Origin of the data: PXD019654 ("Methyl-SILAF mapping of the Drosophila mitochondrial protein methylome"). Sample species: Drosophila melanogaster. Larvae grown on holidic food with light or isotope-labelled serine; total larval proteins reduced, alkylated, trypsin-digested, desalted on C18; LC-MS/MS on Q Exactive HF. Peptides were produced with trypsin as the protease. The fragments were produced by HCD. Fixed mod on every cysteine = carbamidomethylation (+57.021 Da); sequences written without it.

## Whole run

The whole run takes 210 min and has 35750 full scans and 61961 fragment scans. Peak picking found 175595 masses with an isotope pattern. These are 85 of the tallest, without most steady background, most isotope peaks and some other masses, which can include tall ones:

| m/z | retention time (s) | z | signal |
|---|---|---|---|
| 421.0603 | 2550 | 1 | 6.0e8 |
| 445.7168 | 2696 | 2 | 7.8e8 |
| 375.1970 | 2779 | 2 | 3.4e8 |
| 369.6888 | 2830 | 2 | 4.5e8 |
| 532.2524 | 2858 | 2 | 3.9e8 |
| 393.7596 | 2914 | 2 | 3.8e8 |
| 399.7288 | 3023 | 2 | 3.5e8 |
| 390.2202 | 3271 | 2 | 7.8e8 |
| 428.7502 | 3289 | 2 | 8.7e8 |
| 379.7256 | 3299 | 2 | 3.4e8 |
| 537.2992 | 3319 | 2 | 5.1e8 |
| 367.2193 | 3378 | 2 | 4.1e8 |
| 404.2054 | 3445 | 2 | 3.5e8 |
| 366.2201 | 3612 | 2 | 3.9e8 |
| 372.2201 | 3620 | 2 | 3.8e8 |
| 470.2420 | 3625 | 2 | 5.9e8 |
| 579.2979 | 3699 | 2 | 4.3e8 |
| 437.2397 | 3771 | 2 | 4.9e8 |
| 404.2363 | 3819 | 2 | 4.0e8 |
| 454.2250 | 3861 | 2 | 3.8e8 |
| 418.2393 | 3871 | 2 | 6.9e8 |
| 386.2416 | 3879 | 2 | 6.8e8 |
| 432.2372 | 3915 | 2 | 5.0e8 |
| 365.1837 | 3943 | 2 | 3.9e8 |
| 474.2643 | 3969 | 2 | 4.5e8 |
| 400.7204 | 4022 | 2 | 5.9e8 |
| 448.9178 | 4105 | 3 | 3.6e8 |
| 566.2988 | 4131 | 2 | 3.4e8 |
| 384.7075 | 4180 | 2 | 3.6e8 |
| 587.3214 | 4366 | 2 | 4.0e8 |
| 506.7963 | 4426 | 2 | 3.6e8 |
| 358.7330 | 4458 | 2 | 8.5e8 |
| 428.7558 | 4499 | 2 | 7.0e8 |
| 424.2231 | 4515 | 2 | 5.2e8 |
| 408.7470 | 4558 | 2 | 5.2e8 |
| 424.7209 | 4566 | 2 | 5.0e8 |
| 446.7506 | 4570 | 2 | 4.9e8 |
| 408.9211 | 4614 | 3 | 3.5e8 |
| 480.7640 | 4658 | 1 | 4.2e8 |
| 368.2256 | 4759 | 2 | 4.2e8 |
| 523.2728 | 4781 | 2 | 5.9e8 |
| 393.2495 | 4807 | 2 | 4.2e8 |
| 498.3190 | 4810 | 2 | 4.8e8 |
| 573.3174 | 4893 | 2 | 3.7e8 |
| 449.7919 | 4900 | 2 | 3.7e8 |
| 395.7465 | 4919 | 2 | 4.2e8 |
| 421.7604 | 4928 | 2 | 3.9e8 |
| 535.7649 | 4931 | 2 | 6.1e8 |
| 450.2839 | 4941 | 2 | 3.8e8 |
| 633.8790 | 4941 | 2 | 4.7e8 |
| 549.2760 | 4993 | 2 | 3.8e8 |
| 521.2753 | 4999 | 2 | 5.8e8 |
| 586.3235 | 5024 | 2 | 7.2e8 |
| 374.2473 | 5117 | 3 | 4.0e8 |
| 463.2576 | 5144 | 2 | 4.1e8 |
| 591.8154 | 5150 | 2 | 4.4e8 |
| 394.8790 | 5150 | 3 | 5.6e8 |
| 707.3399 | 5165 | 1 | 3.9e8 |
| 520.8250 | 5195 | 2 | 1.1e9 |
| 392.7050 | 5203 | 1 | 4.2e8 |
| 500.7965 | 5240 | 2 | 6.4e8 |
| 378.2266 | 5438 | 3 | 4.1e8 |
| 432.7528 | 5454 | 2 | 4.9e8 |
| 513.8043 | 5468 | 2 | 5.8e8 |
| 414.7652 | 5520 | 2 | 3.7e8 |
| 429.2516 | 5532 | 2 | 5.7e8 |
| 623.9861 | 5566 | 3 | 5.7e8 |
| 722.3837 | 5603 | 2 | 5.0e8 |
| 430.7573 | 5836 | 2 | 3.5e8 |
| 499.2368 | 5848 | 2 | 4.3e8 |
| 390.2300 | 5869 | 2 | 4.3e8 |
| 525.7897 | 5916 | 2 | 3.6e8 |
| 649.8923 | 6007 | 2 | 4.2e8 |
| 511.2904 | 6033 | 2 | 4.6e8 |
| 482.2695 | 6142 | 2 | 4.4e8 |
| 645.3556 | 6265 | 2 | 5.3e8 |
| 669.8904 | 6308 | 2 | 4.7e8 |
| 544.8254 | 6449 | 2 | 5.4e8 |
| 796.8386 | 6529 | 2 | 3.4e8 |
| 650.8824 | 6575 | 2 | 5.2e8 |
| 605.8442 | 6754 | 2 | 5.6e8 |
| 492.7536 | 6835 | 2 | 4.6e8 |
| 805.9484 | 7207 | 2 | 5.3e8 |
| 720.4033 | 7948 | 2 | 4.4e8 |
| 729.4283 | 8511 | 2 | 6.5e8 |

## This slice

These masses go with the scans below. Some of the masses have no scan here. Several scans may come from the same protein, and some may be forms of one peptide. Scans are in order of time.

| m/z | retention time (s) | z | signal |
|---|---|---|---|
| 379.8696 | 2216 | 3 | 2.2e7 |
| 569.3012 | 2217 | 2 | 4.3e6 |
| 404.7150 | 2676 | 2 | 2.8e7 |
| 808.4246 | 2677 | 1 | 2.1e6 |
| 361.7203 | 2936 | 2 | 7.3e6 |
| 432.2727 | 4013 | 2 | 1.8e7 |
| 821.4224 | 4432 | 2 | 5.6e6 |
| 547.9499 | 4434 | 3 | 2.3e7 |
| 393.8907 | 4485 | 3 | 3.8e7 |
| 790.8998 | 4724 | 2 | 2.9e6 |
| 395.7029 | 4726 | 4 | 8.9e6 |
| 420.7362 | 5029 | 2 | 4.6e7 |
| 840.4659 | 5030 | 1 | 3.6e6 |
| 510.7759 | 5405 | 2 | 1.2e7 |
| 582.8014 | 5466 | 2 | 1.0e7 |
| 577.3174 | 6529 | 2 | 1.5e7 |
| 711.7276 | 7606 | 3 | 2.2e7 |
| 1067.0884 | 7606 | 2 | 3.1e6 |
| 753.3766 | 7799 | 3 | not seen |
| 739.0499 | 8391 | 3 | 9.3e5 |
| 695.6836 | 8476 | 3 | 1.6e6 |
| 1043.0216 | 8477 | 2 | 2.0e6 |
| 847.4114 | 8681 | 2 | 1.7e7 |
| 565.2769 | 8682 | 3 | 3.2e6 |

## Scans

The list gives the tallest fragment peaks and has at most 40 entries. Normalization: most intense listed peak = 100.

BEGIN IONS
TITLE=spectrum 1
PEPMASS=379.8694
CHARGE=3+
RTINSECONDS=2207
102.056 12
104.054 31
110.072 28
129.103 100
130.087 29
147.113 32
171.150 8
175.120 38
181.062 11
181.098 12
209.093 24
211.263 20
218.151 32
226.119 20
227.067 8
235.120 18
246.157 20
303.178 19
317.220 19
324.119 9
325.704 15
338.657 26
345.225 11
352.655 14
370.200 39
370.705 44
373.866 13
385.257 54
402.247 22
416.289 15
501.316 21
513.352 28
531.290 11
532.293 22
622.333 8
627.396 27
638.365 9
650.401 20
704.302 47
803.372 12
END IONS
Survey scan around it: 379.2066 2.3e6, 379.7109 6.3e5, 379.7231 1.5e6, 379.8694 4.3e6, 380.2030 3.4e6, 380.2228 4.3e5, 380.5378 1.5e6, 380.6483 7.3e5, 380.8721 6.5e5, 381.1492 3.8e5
Candidate: EDDKPHVVAK
Match confidence: 0.99
Not ruled out: nothing close
Source protein: GTP:AMP phosphotransferase, mitochondrial (Ak3, Q9VGU6)
Explained peaks: 147.113 y1, 218.151 y2, 317.220 y3, 416.289 y4, 650.401 y6, 325.704 y6++, 129.103 y1-H2O, 130.087 y1-NH3, 227.067 b2-H2O, 704.302 b6-H2O, 352.655 b6-H2O++, 803.372 b7-H2O, 102.056 a1, 373.866 precursor-H2O+++, 110.072 imm H

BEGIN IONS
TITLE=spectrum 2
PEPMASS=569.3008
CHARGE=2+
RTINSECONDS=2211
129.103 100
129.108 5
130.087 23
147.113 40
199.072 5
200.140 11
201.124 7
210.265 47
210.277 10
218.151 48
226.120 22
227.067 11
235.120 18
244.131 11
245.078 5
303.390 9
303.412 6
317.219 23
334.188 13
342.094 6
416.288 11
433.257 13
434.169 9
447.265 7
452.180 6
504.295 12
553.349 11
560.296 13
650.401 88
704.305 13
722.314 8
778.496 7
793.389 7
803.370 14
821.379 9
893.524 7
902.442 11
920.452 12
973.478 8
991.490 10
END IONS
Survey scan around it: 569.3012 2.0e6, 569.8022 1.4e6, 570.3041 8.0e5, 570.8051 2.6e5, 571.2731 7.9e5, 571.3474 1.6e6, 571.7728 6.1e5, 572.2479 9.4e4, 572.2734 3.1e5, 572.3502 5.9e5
Same neutral mass as scan 1, at another charge and at about the same time. Recurring here: that scan's y1, y2, y3, y4 and y6.
Candidate: EDDKPHVVAK
Match confidence: 0.99
Not ruled out: nothing close
Source protein: GTP:AMP phosphotransferase, mitochondrial (Ak3, Q9VGU6)
Explained peaks: 147.113 y1, 218.151 y2, 317.219 y3, 416.288 y4, 553.349 y5, 650.401 y6, 778.496 y7, 893.524 y8, 447.265 y8++, 245.078 b2, 722.314 b6, 821.379 b7, 920.452 b8, 991.490 b9, 129.103 y1-H2O, 130.087 y1-NH3, 200.140 y2-H2O, 201.124 y2-NH3, 227.067 b2-H2O, 342.094 b3-H2O, 704.305 b6-H2O, 803.370 b7-H2O, 902.442 b8-H2O, 973.478 b9-H2O, 793.389 a7, 560.296 precursor-H2O++, 235.120 int(PH), 244.131 int(DK), 334.188 int(PHV), 433.257 int(PHVV), 504.295 int(PHVVA)

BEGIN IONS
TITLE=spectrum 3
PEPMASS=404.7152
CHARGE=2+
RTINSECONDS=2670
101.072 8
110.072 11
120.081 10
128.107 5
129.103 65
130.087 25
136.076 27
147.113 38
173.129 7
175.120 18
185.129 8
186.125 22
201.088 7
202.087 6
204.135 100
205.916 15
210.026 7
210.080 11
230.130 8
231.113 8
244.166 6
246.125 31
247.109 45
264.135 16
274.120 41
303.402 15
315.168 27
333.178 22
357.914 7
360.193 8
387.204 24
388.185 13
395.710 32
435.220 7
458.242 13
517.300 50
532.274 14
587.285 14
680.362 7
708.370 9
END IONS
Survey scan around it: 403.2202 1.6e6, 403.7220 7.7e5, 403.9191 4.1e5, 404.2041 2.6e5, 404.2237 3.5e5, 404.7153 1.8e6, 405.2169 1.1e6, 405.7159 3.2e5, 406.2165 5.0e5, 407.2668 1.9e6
Candidate: QYIAEGK
Match confidence: 0.99
Not ruled out: nothing close
Source protein: GTP:AMP phosphotransferase, mitochondrial (Ak3, Q9VGU6)
Explained peaks: 147.113 y1, 204.135 y2, 333.178 y3, 517.300 y5, 680.362 y6, 129.103 y1-H2O, 130.087 y1-NH3, 186.125 y2-H2O, 315.168 y3-H2O, 274.120 b2-H2O, 387.204 b3-H2O, 388.185 b3-NH3, 458.242 b4-H2O, 587.285 b5-H2O, 101.072 a1, 264.135 a2, 395.710 precursor-H2O++, 185.129 int(IA), 201.088 int(AE), 136.076 imm Y

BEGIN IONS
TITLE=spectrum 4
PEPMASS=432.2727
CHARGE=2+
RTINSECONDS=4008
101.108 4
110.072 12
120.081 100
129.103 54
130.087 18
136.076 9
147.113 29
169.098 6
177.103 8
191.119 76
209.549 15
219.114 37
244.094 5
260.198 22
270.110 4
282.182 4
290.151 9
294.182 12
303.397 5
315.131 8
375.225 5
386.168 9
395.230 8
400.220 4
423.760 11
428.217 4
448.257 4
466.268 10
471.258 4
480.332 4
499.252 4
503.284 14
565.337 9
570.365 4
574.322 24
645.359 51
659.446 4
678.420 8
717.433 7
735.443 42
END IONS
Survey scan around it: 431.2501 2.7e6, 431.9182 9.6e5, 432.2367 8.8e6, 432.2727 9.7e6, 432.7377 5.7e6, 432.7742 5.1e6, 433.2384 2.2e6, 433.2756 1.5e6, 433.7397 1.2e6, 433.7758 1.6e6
Candidate: KGLVATFK
Match confidence: 0.99
Not ruled out: nothing close
Source protein: GTP:AMP phosphotransferase, mitochondrial (Ak3, Q9VGU6)
Explained peaks: 147.113 y1, 294.182 y2, 395.230 y3, 466.268 y4, 565.337 y5, 678.420 y6, 735.443 y7, 570.365 b6, 717.433 b7, 129.103 y1-H2O, 130.087 y1-NH3, 448.257 y4-H2O, 169.098 b2-NH3, 282.182 b3-NH3, 101.108 a1, 423.760 precursor-NH3++, 120.081 imm F
Probably mixed in: AFAAGADIK, charge 2, m/z 432.24; its peaks: 219.114 b2, 260.198 y2, 290.151 b3, 375.225 y3, 503.284 y5, 574.322 y6, 645.359 y7

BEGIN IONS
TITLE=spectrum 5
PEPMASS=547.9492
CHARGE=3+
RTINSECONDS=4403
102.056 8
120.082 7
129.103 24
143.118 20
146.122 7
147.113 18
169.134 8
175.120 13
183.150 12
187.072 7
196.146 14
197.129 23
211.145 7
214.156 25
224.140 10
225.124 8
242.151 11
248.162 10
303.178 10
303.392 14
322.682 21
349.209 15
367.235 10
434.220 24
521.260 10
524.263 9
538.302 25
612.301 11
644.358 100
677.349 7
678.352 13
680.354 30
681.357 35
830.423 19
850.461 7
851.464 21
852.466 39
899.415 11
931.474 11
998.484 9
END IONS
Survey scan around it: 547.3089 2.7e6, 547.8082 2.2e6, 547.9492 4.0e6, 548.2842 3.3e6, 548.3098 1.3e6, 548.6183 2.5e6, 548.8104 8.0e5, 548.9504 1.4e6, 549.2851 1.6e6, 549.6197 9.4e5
Candidate: VPGKDDVTGEPLMQR
Match confidence: 0.99
Not ruled out: nothing close
Source protein: GTP:AMP phosphotransferase, mitochondrial (Ak3, Q9VGU6)
Explained peaks: 175.120 y1, 303.178 y2, 434.220 y3, 644.358 y5, 322.682 y5++, 830.423 y7, 931.474 y8, 197.129 b2, 612.301 b6, 998.484 b10, 169.134 a2, 102.056 imm E

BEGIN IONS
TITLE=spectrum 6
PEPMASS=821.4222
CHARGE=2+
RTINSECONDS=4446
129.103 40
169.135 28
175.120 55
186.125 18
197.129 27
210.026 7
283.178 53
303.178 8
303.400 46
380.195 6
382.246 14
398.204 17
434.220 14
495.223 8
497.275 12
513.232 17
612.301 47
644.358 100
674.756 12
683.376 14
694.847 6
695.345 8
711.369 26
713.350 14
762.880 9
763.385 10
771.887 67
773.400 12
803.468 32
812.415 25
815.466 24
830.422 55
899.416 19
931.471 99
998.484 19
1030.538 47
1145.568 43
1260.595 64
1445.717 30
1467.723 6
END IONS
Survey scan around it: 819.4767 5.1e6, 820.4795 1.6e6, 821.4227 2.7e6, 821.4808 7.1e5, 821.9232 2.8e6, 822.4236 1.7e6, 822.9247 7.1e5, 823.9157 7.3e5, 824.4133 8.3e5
Same neutral mass as scan 5, at another charge. The peaks in common include that scan's b6, b10, y1, y2, y3, y5, y7 and y8.
Candidate: VPGKDDVTGEPLMQR
Match confidence: 0.99
Not ruled out: nothing close
Source protein: GTP:AMP phosphotransferase, mitochondrial (Ak3, Q9VGU6)
Explained peaks: 175.120 y1, 303.178 y2, 434.220 y3, 644.358 y5, 773.400 y6, 830.422 y7, 931.471 y8, 1030.538 y9, 1145.568 y10, 1260.595 y11, 694.847 y12++, 1445.717 y13, 771.887 y14++, 197.129 b2, 382.246 b4, 497.275 b5, 612.301 b6, 711.369 b7, 812.415 b8, 998.484 b10, 1467.723 b14, 762.880 y14-H2O++, 169.135 a2, 683.376 a7, 186.125 int(GK), 283.178 int(PGK), 398.204 int(PGKD), 513.232 int(PGKDD), 695.345 y12++ isotope, 763.385 y14-H2O++ isotope

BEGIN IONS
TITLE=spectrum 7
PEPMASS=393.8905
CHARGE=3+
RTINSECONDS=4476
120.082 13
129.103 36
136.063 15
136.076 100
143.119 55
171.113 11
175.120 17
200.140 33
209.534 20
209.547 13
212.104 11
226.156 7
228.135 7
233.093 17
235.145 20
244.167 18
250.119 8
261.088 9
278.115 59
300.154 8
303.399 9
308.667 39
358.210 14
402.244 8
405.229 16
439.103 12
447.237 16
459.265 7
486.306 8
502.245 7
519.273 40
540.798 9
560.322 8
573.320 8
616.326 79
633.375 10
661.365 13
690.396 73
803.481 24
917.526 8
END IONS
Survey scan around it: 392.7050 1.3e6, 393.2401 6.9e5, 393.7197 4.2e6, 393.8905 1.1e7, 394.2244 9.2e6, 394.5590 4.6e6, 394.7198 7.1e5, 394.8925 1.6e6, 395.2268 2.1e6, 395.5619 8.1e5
Candidate: VYNIGFKNPK
Match confidence: 0.99
Not ruled out: nothing close
Source protein: GTP:AMP phosphotransferase, mitochondrial (Ak3, Q9VGU6)
Explained peaks: 244.167 y2, 358.210 y3, 486.306 y4, 633.375 y5, 690.396 y6, 803.481 y7, 402.244 y7++, 917.526 y8, 459.265 y8++, 540.798 y9++, 129.103 y1-H2O, 226.156 y2-H2O, 235.145 a2, 447.237 int(GFKN), 120.082 imm F, 136.076 imm Y

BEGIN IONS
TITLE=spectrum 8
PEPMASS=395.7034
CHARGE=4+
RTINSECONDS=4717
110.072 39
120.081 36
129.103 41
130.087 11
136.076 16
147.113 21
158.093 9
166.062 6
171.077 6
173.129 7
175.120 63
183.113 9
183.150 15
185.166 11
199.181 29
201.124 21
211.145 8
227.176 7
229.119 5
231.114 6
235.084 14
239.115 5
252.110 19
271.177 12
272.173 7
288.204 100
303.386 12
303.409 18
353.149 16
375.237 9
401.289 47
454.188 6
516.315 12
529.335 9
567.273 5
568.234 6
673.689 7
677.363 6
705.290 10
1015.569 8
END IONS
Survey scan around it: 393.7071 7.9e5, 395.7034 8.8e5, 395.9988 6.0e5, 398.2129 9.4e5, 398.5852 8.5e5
Candidate: NHGCVHISTGDILR at M+1
Match confidence: 0.99
Not ruled out: nothing close
Source protein: GTP:AMP phosphotransferase, mitochondrial (Ak3, Q9VGU6)
Explained peaks: 175.120 y1, 288.204 y2, 401.289 y3, 516.315 y4, 252.110 b2, 235.084 b4++, 568.234 b5, 705.290 b6, 353.149 b6++, 158.093 y1-NH3, 271.177 y2-NH3, 173.129 int(IS-CO), 183.113 int(IS-H2O), 199.181 int(IL-CO), 201.124 int(IS), 227.176 int(IL), 229.119 int(DI), 454.188 int(HGCV), 110.072 imm H

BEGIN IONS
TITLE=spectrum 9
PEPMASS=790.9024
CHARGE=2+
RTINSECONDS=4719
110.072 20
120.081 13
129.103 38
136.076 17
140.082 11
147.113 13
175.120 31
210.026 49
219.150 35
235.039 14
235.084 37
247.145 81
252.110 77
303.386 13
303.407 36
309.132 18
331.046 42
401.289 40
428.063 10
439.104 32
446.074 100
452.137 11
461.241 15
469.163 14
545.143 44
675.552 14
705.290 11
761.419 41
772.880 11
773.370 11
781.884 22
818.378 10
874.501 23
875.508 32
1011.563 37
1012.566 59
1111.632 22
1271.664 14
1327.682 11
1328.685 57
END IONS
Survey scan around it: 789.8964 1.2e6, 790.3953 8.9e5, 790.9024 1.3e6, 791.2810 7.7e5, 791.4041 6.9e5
Candidate: NHGCVHISTGDILR at M+2
Match confidence: 0.99
Not ruled out: nothing close
Source protein: GTP:AMP phosphotransferase, mitochondrial (Ak3, Q9VGU6)
Explained peaks: 175.120 y1, 401.289 y3, 761.419 y7, 874.501 y8, 1011.563 y9, 1327.682 y12, 252.110 b2, 309.132 b3, 469.163 b4, 705.290 b6, 818.378 b7, 235.084 b2-NH3, 452.137 b4-NH3, 110.072 imm H, 875.508 y8 isotope, 1012.566 y9 isotope, 1328.685 y12 isotope

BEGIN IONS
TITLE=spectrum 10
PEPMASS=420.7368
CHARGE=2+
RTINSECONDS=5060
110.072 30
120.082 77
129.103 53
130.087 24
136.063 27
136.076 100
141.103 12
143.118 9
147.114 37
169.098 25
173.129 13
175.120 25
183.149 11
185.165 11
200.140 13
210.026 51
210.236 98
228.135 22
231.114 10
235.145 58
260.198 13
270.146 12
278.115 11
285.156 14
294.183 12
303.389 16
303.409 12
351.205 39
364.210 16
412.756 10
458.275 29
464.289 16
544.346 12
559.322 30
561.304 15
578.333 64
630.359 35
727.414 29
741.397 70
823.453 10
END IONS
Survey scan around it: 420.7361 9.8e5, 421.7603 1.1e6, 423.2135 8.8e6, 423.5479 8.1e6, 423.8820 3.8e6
Compared with scan 7, this peptide measures about 339.19 Da lighter. Moved by the same mass: scan 7's y4 to 147.114 (y1 here), y5 to 294.183 (y2 here), y6 to 351.205 (y3 here), y7 to 464.289 (y4 here), y8 to 578.333 (y5 here).
Candidate: VYNIGFK
Match confidence: 0.99
Not ruled out: nothing close
Source protein: GTP:AMP phosphotransferase, mitochondrial (Ak3, Q9VGU6)
Explained peaks: 147.114 y1, 294.183 y2, 351.205 y3, 464.289 y4, 578.333 y5, 741.397 y6, 129.103 y1-H2O, 130.087 y1-NH3, 561.304 y5-NH3, 235.145 a2, 200.140 int(NI-CO), 228.135 int(NI), 278.115 int(YN), 285.156 int(NIG), 120.082 imm F, 136.076 imm Y

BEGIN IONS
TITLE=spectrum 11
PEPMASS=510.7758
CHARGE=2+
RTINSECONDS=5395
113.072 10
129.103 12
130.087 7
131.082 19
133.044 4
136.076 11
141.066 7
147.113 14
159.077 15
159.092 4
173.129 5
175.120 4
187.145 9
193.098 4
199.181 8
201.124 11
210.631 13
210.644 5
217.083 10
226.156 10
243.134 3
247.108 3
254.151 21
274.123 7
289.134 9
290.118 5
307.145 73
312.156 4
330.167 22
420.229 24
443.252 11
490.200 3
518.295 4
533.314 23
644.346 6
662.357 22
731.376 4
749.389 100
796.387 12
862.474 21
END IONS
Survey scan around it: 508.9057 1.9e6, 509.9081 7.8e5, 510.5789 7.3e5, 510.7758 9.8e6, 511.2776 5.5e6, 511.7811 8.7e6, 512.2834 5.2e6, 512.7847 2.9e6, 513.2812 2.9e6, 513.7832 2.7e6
Candidate: GTISELICK
Match confidence: 0.99
Not ruled out: nothing close
Source protein: GTP:AMP phosphotransferase, mitochondrial (Ak3, Q9VGU6)
Explained peaks: 147.113 y1, 307.145 y2, 420.229 y3, 533.314 y4, 662.357 y5, 749.389 y6, 862.474 y7, 159.077 b2, 129.103 y1-H2O, 130.087 y1-NH3, 289.134 y2-H2O, 290.118 y2-NH3, 644.346 y5-H2O, 731.376 y6-H2O, 141.066 b2-H2O, 254.151 b3-H2O, 131.082 a2, 173.129 int(IS-CO), 201.124 int(IS), 217.083 int(SE), 243.134 int(EL), 274.123 int(IC), 312.156 int(ISE-H2O), 330.167 int(ISE), 443.252 int(ISEL), 133.044 imm C(cam)

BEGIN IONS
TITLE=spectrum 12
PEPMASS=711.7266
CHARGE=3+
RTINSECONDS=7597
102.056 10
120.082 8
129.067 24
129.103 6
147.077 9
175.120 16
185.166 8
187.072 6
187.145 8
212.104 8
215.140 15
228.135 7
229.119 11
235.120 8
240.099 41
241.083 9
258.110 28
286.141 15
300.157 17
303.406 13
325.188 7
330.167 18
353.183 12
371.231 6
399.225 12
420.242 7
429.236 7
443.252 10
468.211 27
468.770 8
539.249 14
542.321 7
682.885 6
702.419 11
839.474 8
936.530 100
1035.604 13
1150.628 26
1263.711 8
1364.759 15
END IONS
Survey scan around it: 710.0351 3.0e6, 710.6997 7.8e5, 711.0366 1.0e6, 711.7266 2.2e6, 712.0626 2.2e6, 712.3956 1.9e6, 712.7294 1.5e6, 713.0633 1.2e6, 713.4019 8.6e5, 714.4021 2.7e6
Candidate: EQIDAVITLDVPHSVIIDR
Match confidence: 0.99
Not ruled out: nothing close
Source protein: GTP:AMP phosphotransferase, mitochondrial (Ak3, Q9VGU6)
Explained peaks: 175.120 y1, 702.419 y6, 839.474 y7, 420.242 y7++, 936.530 y8, 468.770 y8++, 1035.604 y9, 1150.628 y10, 1263.711 y11, 1364.759 y12, 682.885 y12++, 258.110 b2, 240.099 b2-H2O, 241.083 b2-NH3, 353.183 b3-H2O, 468.211 b4-H2O, 539.249 b5-H2O, 102.056 a1, 187.072 int(DA), 187.145 int(IT-CO), 215.140 int(IT), 229.119 int(ID), 235.120 int(PH), 286.141 int(DAV), 300.157 int(IDA), 330.167 int(TLD), 399.225 int(IDAV), 429.236 int(TLDV), 443.252 int(ITLD)

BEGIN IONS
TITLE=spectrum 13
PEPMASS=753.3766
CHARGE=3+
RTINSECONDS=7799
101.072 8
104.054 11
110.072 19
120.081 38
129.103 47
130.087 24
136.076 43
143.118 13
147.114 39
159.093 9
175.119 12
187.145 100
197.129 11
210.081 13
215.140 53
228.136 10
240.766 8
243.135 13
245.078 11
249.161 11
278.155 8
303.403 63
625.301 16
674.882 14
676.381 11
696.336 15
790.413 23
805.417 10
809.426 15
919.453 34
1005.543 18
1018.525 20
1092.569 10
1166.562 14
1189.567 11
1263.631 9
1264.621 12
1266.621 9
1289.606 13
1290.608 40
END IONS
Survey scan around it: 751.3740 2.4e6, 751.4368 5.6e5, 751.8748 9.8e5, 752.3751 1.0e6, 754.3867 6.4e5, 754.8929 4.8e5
Candidate: RLELYDEVM[+15.9949]SPVIAWYEK at M+1
Match confidence: 0.90
Not ruled out: nothing close
Source protein: GTP:AMP phosphotransferase, mitochondrial (Ak3, Q9VGU6)
Explained peaks: 147.114 y1, 625.301 y4, 696.336 y5, 809.426 y6, 1005.543 y8, 1092.569 y9, 790.413 b6, 919.453 b7, 1018.525 b8, 129.103 y1-H2O, 130.087 y1-NH3, 104.054 imm M, 136.076 imm Y, 159.093 imm W

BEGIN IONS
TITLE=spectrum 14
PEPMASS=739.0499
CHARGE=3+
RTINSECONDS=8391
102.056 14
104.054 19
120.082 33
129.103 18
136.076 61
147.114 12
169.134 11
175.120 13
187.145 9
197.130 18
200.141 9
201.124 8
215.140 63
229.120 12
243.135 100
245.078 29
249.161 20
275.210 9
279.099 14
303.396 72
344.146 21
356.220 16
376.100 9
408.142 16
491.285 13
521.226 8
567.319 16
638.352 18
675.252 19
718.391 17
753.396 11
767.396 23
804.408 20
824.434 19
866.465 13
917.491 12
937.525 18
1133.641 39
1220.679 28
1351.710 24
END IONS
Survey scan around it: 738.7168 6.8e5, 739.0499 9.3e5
Candidate: LELYDEVMSPVIAWYEKK at M+2
Match confidence: 0.99
Not ruled out: nothing close
Source protein: GTP:AMP phosphotransferase, mitochondrial (Ak3, Q9VGU6)
Explained peaks: 147.114 y1, 275.210 y2, 567.319 y4, 753.396 y5, 824.434 y6, 937.525 y7, 1133.641 y9, 1220.679 y10, 1351.710 y11, 243.135 b2, 356.220 b3, 129.103 y1-H2O, 215.140 a2, 169.134 int(PV-CO), 197.130 int(PV), 201.124 int(EV-CO), 229.120 int(EV), 245.078 int(DE), 279.099 int(YD), 344.146 int(DEV), 408.142 int(YDE), 521.226 int(ELYD), 102.056 imm E, 104.054 imm M, 136.076 imm Y

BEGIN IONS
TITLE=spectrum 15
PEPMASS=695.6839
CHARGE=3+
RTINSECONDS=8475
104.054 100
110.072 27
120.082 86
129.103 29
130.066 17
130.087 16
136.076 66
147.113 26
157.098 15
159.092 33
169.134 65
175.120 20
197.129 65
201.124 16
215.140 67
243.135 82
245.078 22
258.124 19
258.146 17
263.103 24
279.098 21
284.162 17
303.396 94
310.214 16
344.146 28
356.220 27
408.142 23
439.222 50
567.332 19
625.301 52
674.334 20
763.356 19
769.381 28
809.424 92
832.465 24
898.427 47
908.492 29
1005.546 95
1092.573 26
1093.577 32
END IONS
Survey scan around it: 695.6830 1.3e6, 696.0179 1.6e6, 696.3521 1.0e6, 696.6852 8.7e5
Candidate: LELYDEVMSPVIAWYEK
Match confidence: 0.99
Not ruled out: nothing close
Source protein: GTP:AMP phosphotransferase, mitochondrial (Ak3, Q9VGU6)
Explained peaks: 147.113 y1, 439.222 y3, 625.301 y4, 809.424 y6, 908.492 y7, 1005.546 y8, 1092.573 y9, 243.135 b2, 356.220 b3, 763.356 b6, 129.103 y1-H2O, 130.087 y1-NH3, 258.146 y2-H2O, 215.140 a2, 169.134 int(PV-CO), 197.129 int(PV), 245.078 int(DE), 258.124 int(AW), 279.098 int(YD), 284.162 int(SPV), 310.214 int(PVI), 344.146 int(DEV), 408.142 int(YDE), 567.332 int(PVIAW), 104.054 imm M, 136.076 imm Y, 159.092 imm W, 1093.577 y9 isotope

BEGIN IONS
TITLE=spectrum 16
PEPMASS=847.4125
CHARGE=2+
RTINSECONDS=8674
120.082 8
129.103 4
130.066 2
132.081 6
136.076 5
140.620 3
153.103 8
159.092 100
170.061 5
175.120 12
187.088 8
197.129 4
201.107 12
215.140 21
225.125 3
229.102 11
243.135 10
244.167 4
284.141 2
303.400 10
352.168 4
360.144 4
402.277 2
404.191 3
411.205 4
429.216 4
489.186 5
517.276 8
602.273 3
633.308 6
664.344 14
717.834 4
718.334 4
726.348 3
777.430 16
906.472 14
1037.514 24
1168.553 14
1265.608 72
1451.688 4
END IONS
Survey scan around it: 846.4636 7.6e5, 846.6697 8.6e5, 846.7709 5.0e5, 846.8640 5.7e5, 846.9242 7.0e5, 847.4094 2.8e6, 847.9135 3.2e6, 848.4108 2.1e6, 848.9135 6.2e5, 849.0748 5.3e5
Candidate: EIWPMMELFLNDR
Match confidence: 0.99
Not ruled out: nothing close
Source protein: GTP:AMP phosphotransferase, mitochondrial (Ak3, Q9VGU6)
Explained peaks: 175.120 y1, 404.191 y3, 517.276 y4, 664.344 y5, 777.430 y6, 906.472 y7, 1037.514 y8, 1168.553 y9, 1265.608 y10, 633.308 y10++, 1451.688 y11, 726.348 y11++, 243.135 b2, 429.216 b3, 717.834 y11-NH3++, 225.125 b2-H2O, 411.205 b3-H2O, 215.140 a2, 201.107 int(PM-CO), 229.102 int(PM), 284.141 int(WP), 360.144 int(PMM), 489.186 int(PMME), 602.273 int(PMMEL), 120.082 imm F, 159.092 imm W, 718.334 y11-NH3++ isotope

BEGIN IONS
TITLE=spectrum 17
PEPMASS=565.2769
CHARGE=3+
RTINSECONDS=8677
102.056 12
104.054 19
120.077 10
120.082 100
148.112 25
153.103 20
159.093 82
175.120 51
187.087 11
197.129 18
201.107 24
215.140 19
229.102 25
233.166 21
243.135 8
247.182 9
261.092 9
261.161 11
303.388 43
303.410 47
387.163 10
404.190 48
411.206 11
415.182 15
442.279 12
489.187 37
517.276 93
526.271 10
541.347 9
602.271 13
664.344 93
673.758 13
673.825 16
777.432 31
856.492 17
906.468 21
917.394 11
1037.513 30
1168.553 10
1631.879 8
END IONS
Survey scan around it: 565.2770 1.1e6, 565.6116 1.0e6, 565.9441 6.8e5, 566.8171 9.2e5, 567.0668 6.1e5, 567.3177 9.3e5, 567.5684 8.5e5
The same neutral mass as scan 16, in a different charge state and at about the same time. Shared peaks include scan 16's y1, y3, y4, y5, y6, y7, y8 and y9.
Candidate: EIWPMMELFLNDR
Match confidence: 0.99
Not ruled out: nothing close
Source protein: GTP:AMP phosphotransferase, mitochondrial (Ak3, Q9VGU6)
Explained peaks: 175.120 y1, 404.190 y3, 517.276 y4, 664.344 y5, 777.432 y6, 906.468 y7, 1037.513 y8, 1168.553 y9, 243.135 b2, 526.271 b4, 917.394 b7, 387.163 y3-NH3, 411.206 b3-H2O, 102.056 a1, 215.140 a2, 201.107 int(PM-CO), 229.102 int(PM), 233.166 int(LF-CO), 261.092 int(ME), 261.161 int(LF), 415.182 int(WPM), 489.187 int(PMME), 602.271 int(PMMEL), 104.054 imm M, 120.082 imm F, 159.093 imm W

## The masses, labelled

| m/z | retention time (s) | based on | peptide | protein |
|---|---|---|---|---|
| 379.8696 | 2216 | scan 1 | EDDKPHVVAK | Ak3 |
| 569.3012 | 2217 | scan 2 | EDDKPHVVAK | Ak3 |
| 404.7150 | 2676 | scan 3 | QYIAEGK | Ak3 |
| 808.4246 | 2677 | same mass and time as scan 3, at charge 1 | QYIAEGK | Ak3 |
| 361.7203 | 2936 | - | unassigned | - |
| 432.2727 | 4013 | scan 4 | KGLVATFK | Ak3 |
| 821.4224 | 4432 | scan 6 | VPGKDDVTGEPLMQR | Ak3 |
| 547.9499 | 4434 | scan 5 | VPGKDDVTGEPLMQR | Ak3 |
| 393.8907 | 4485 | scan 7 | VYNIGFKNPK | Ak3 |
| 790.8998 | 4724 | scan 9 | NHGCVHISTGDILR at M+2 | Ak3 |
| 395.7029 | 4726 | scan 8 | NHGCVHISTGDILR at M+1 | Ak3 |
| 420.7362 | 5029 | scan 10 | VYNIGFK | Ak3 |
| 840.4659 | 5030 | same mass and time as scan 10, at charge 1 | VYNIGFK | Ak3 |
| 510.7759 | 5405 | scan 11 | GTISELICK | Ak3 |
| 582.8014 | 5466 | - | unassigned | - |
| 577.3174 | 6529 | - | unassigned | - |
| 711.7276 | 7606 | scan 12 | EQIDAVITLDVPHSVIIDR | Ak3 |
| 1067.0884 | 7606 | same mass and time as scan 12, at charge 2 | EQIDAVITLDVPHSVIIDR | Ak3 |
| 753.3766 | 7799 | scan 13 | RLELYDEVM[+15.9949]SPVIAWYEK at M+1 | Ak3 |
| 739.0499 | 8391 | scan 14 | LELYDEVMSPVIAWYEKK at M+2 | Ak3 |
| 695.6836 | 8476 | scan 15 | LELYDEVMSPVIAWYEK | Ak3 |
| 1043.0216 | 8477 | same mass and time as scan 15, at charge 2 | LELYDEVMSPVIAWYEK | Ak3 |
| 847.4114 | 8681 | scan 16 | EIWPMMELFLNDR | Ak3 |
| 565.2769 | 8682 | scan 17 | EIWPMMELFLNDR | Ak3 |

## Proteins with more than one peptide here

- Scans 1, 2, 3, 4, 5, 6, 7, 8, 9, 10, 11, 12, 13, 14, 15, 16 and 17: 13 peptides of GTP:AMP phosphotransferase, mitochondrial (Ak3, Q9VGU6). These scans cover residues 19-41, 56-62, 104-122, 135-195 and 201-213 of its 216 residues.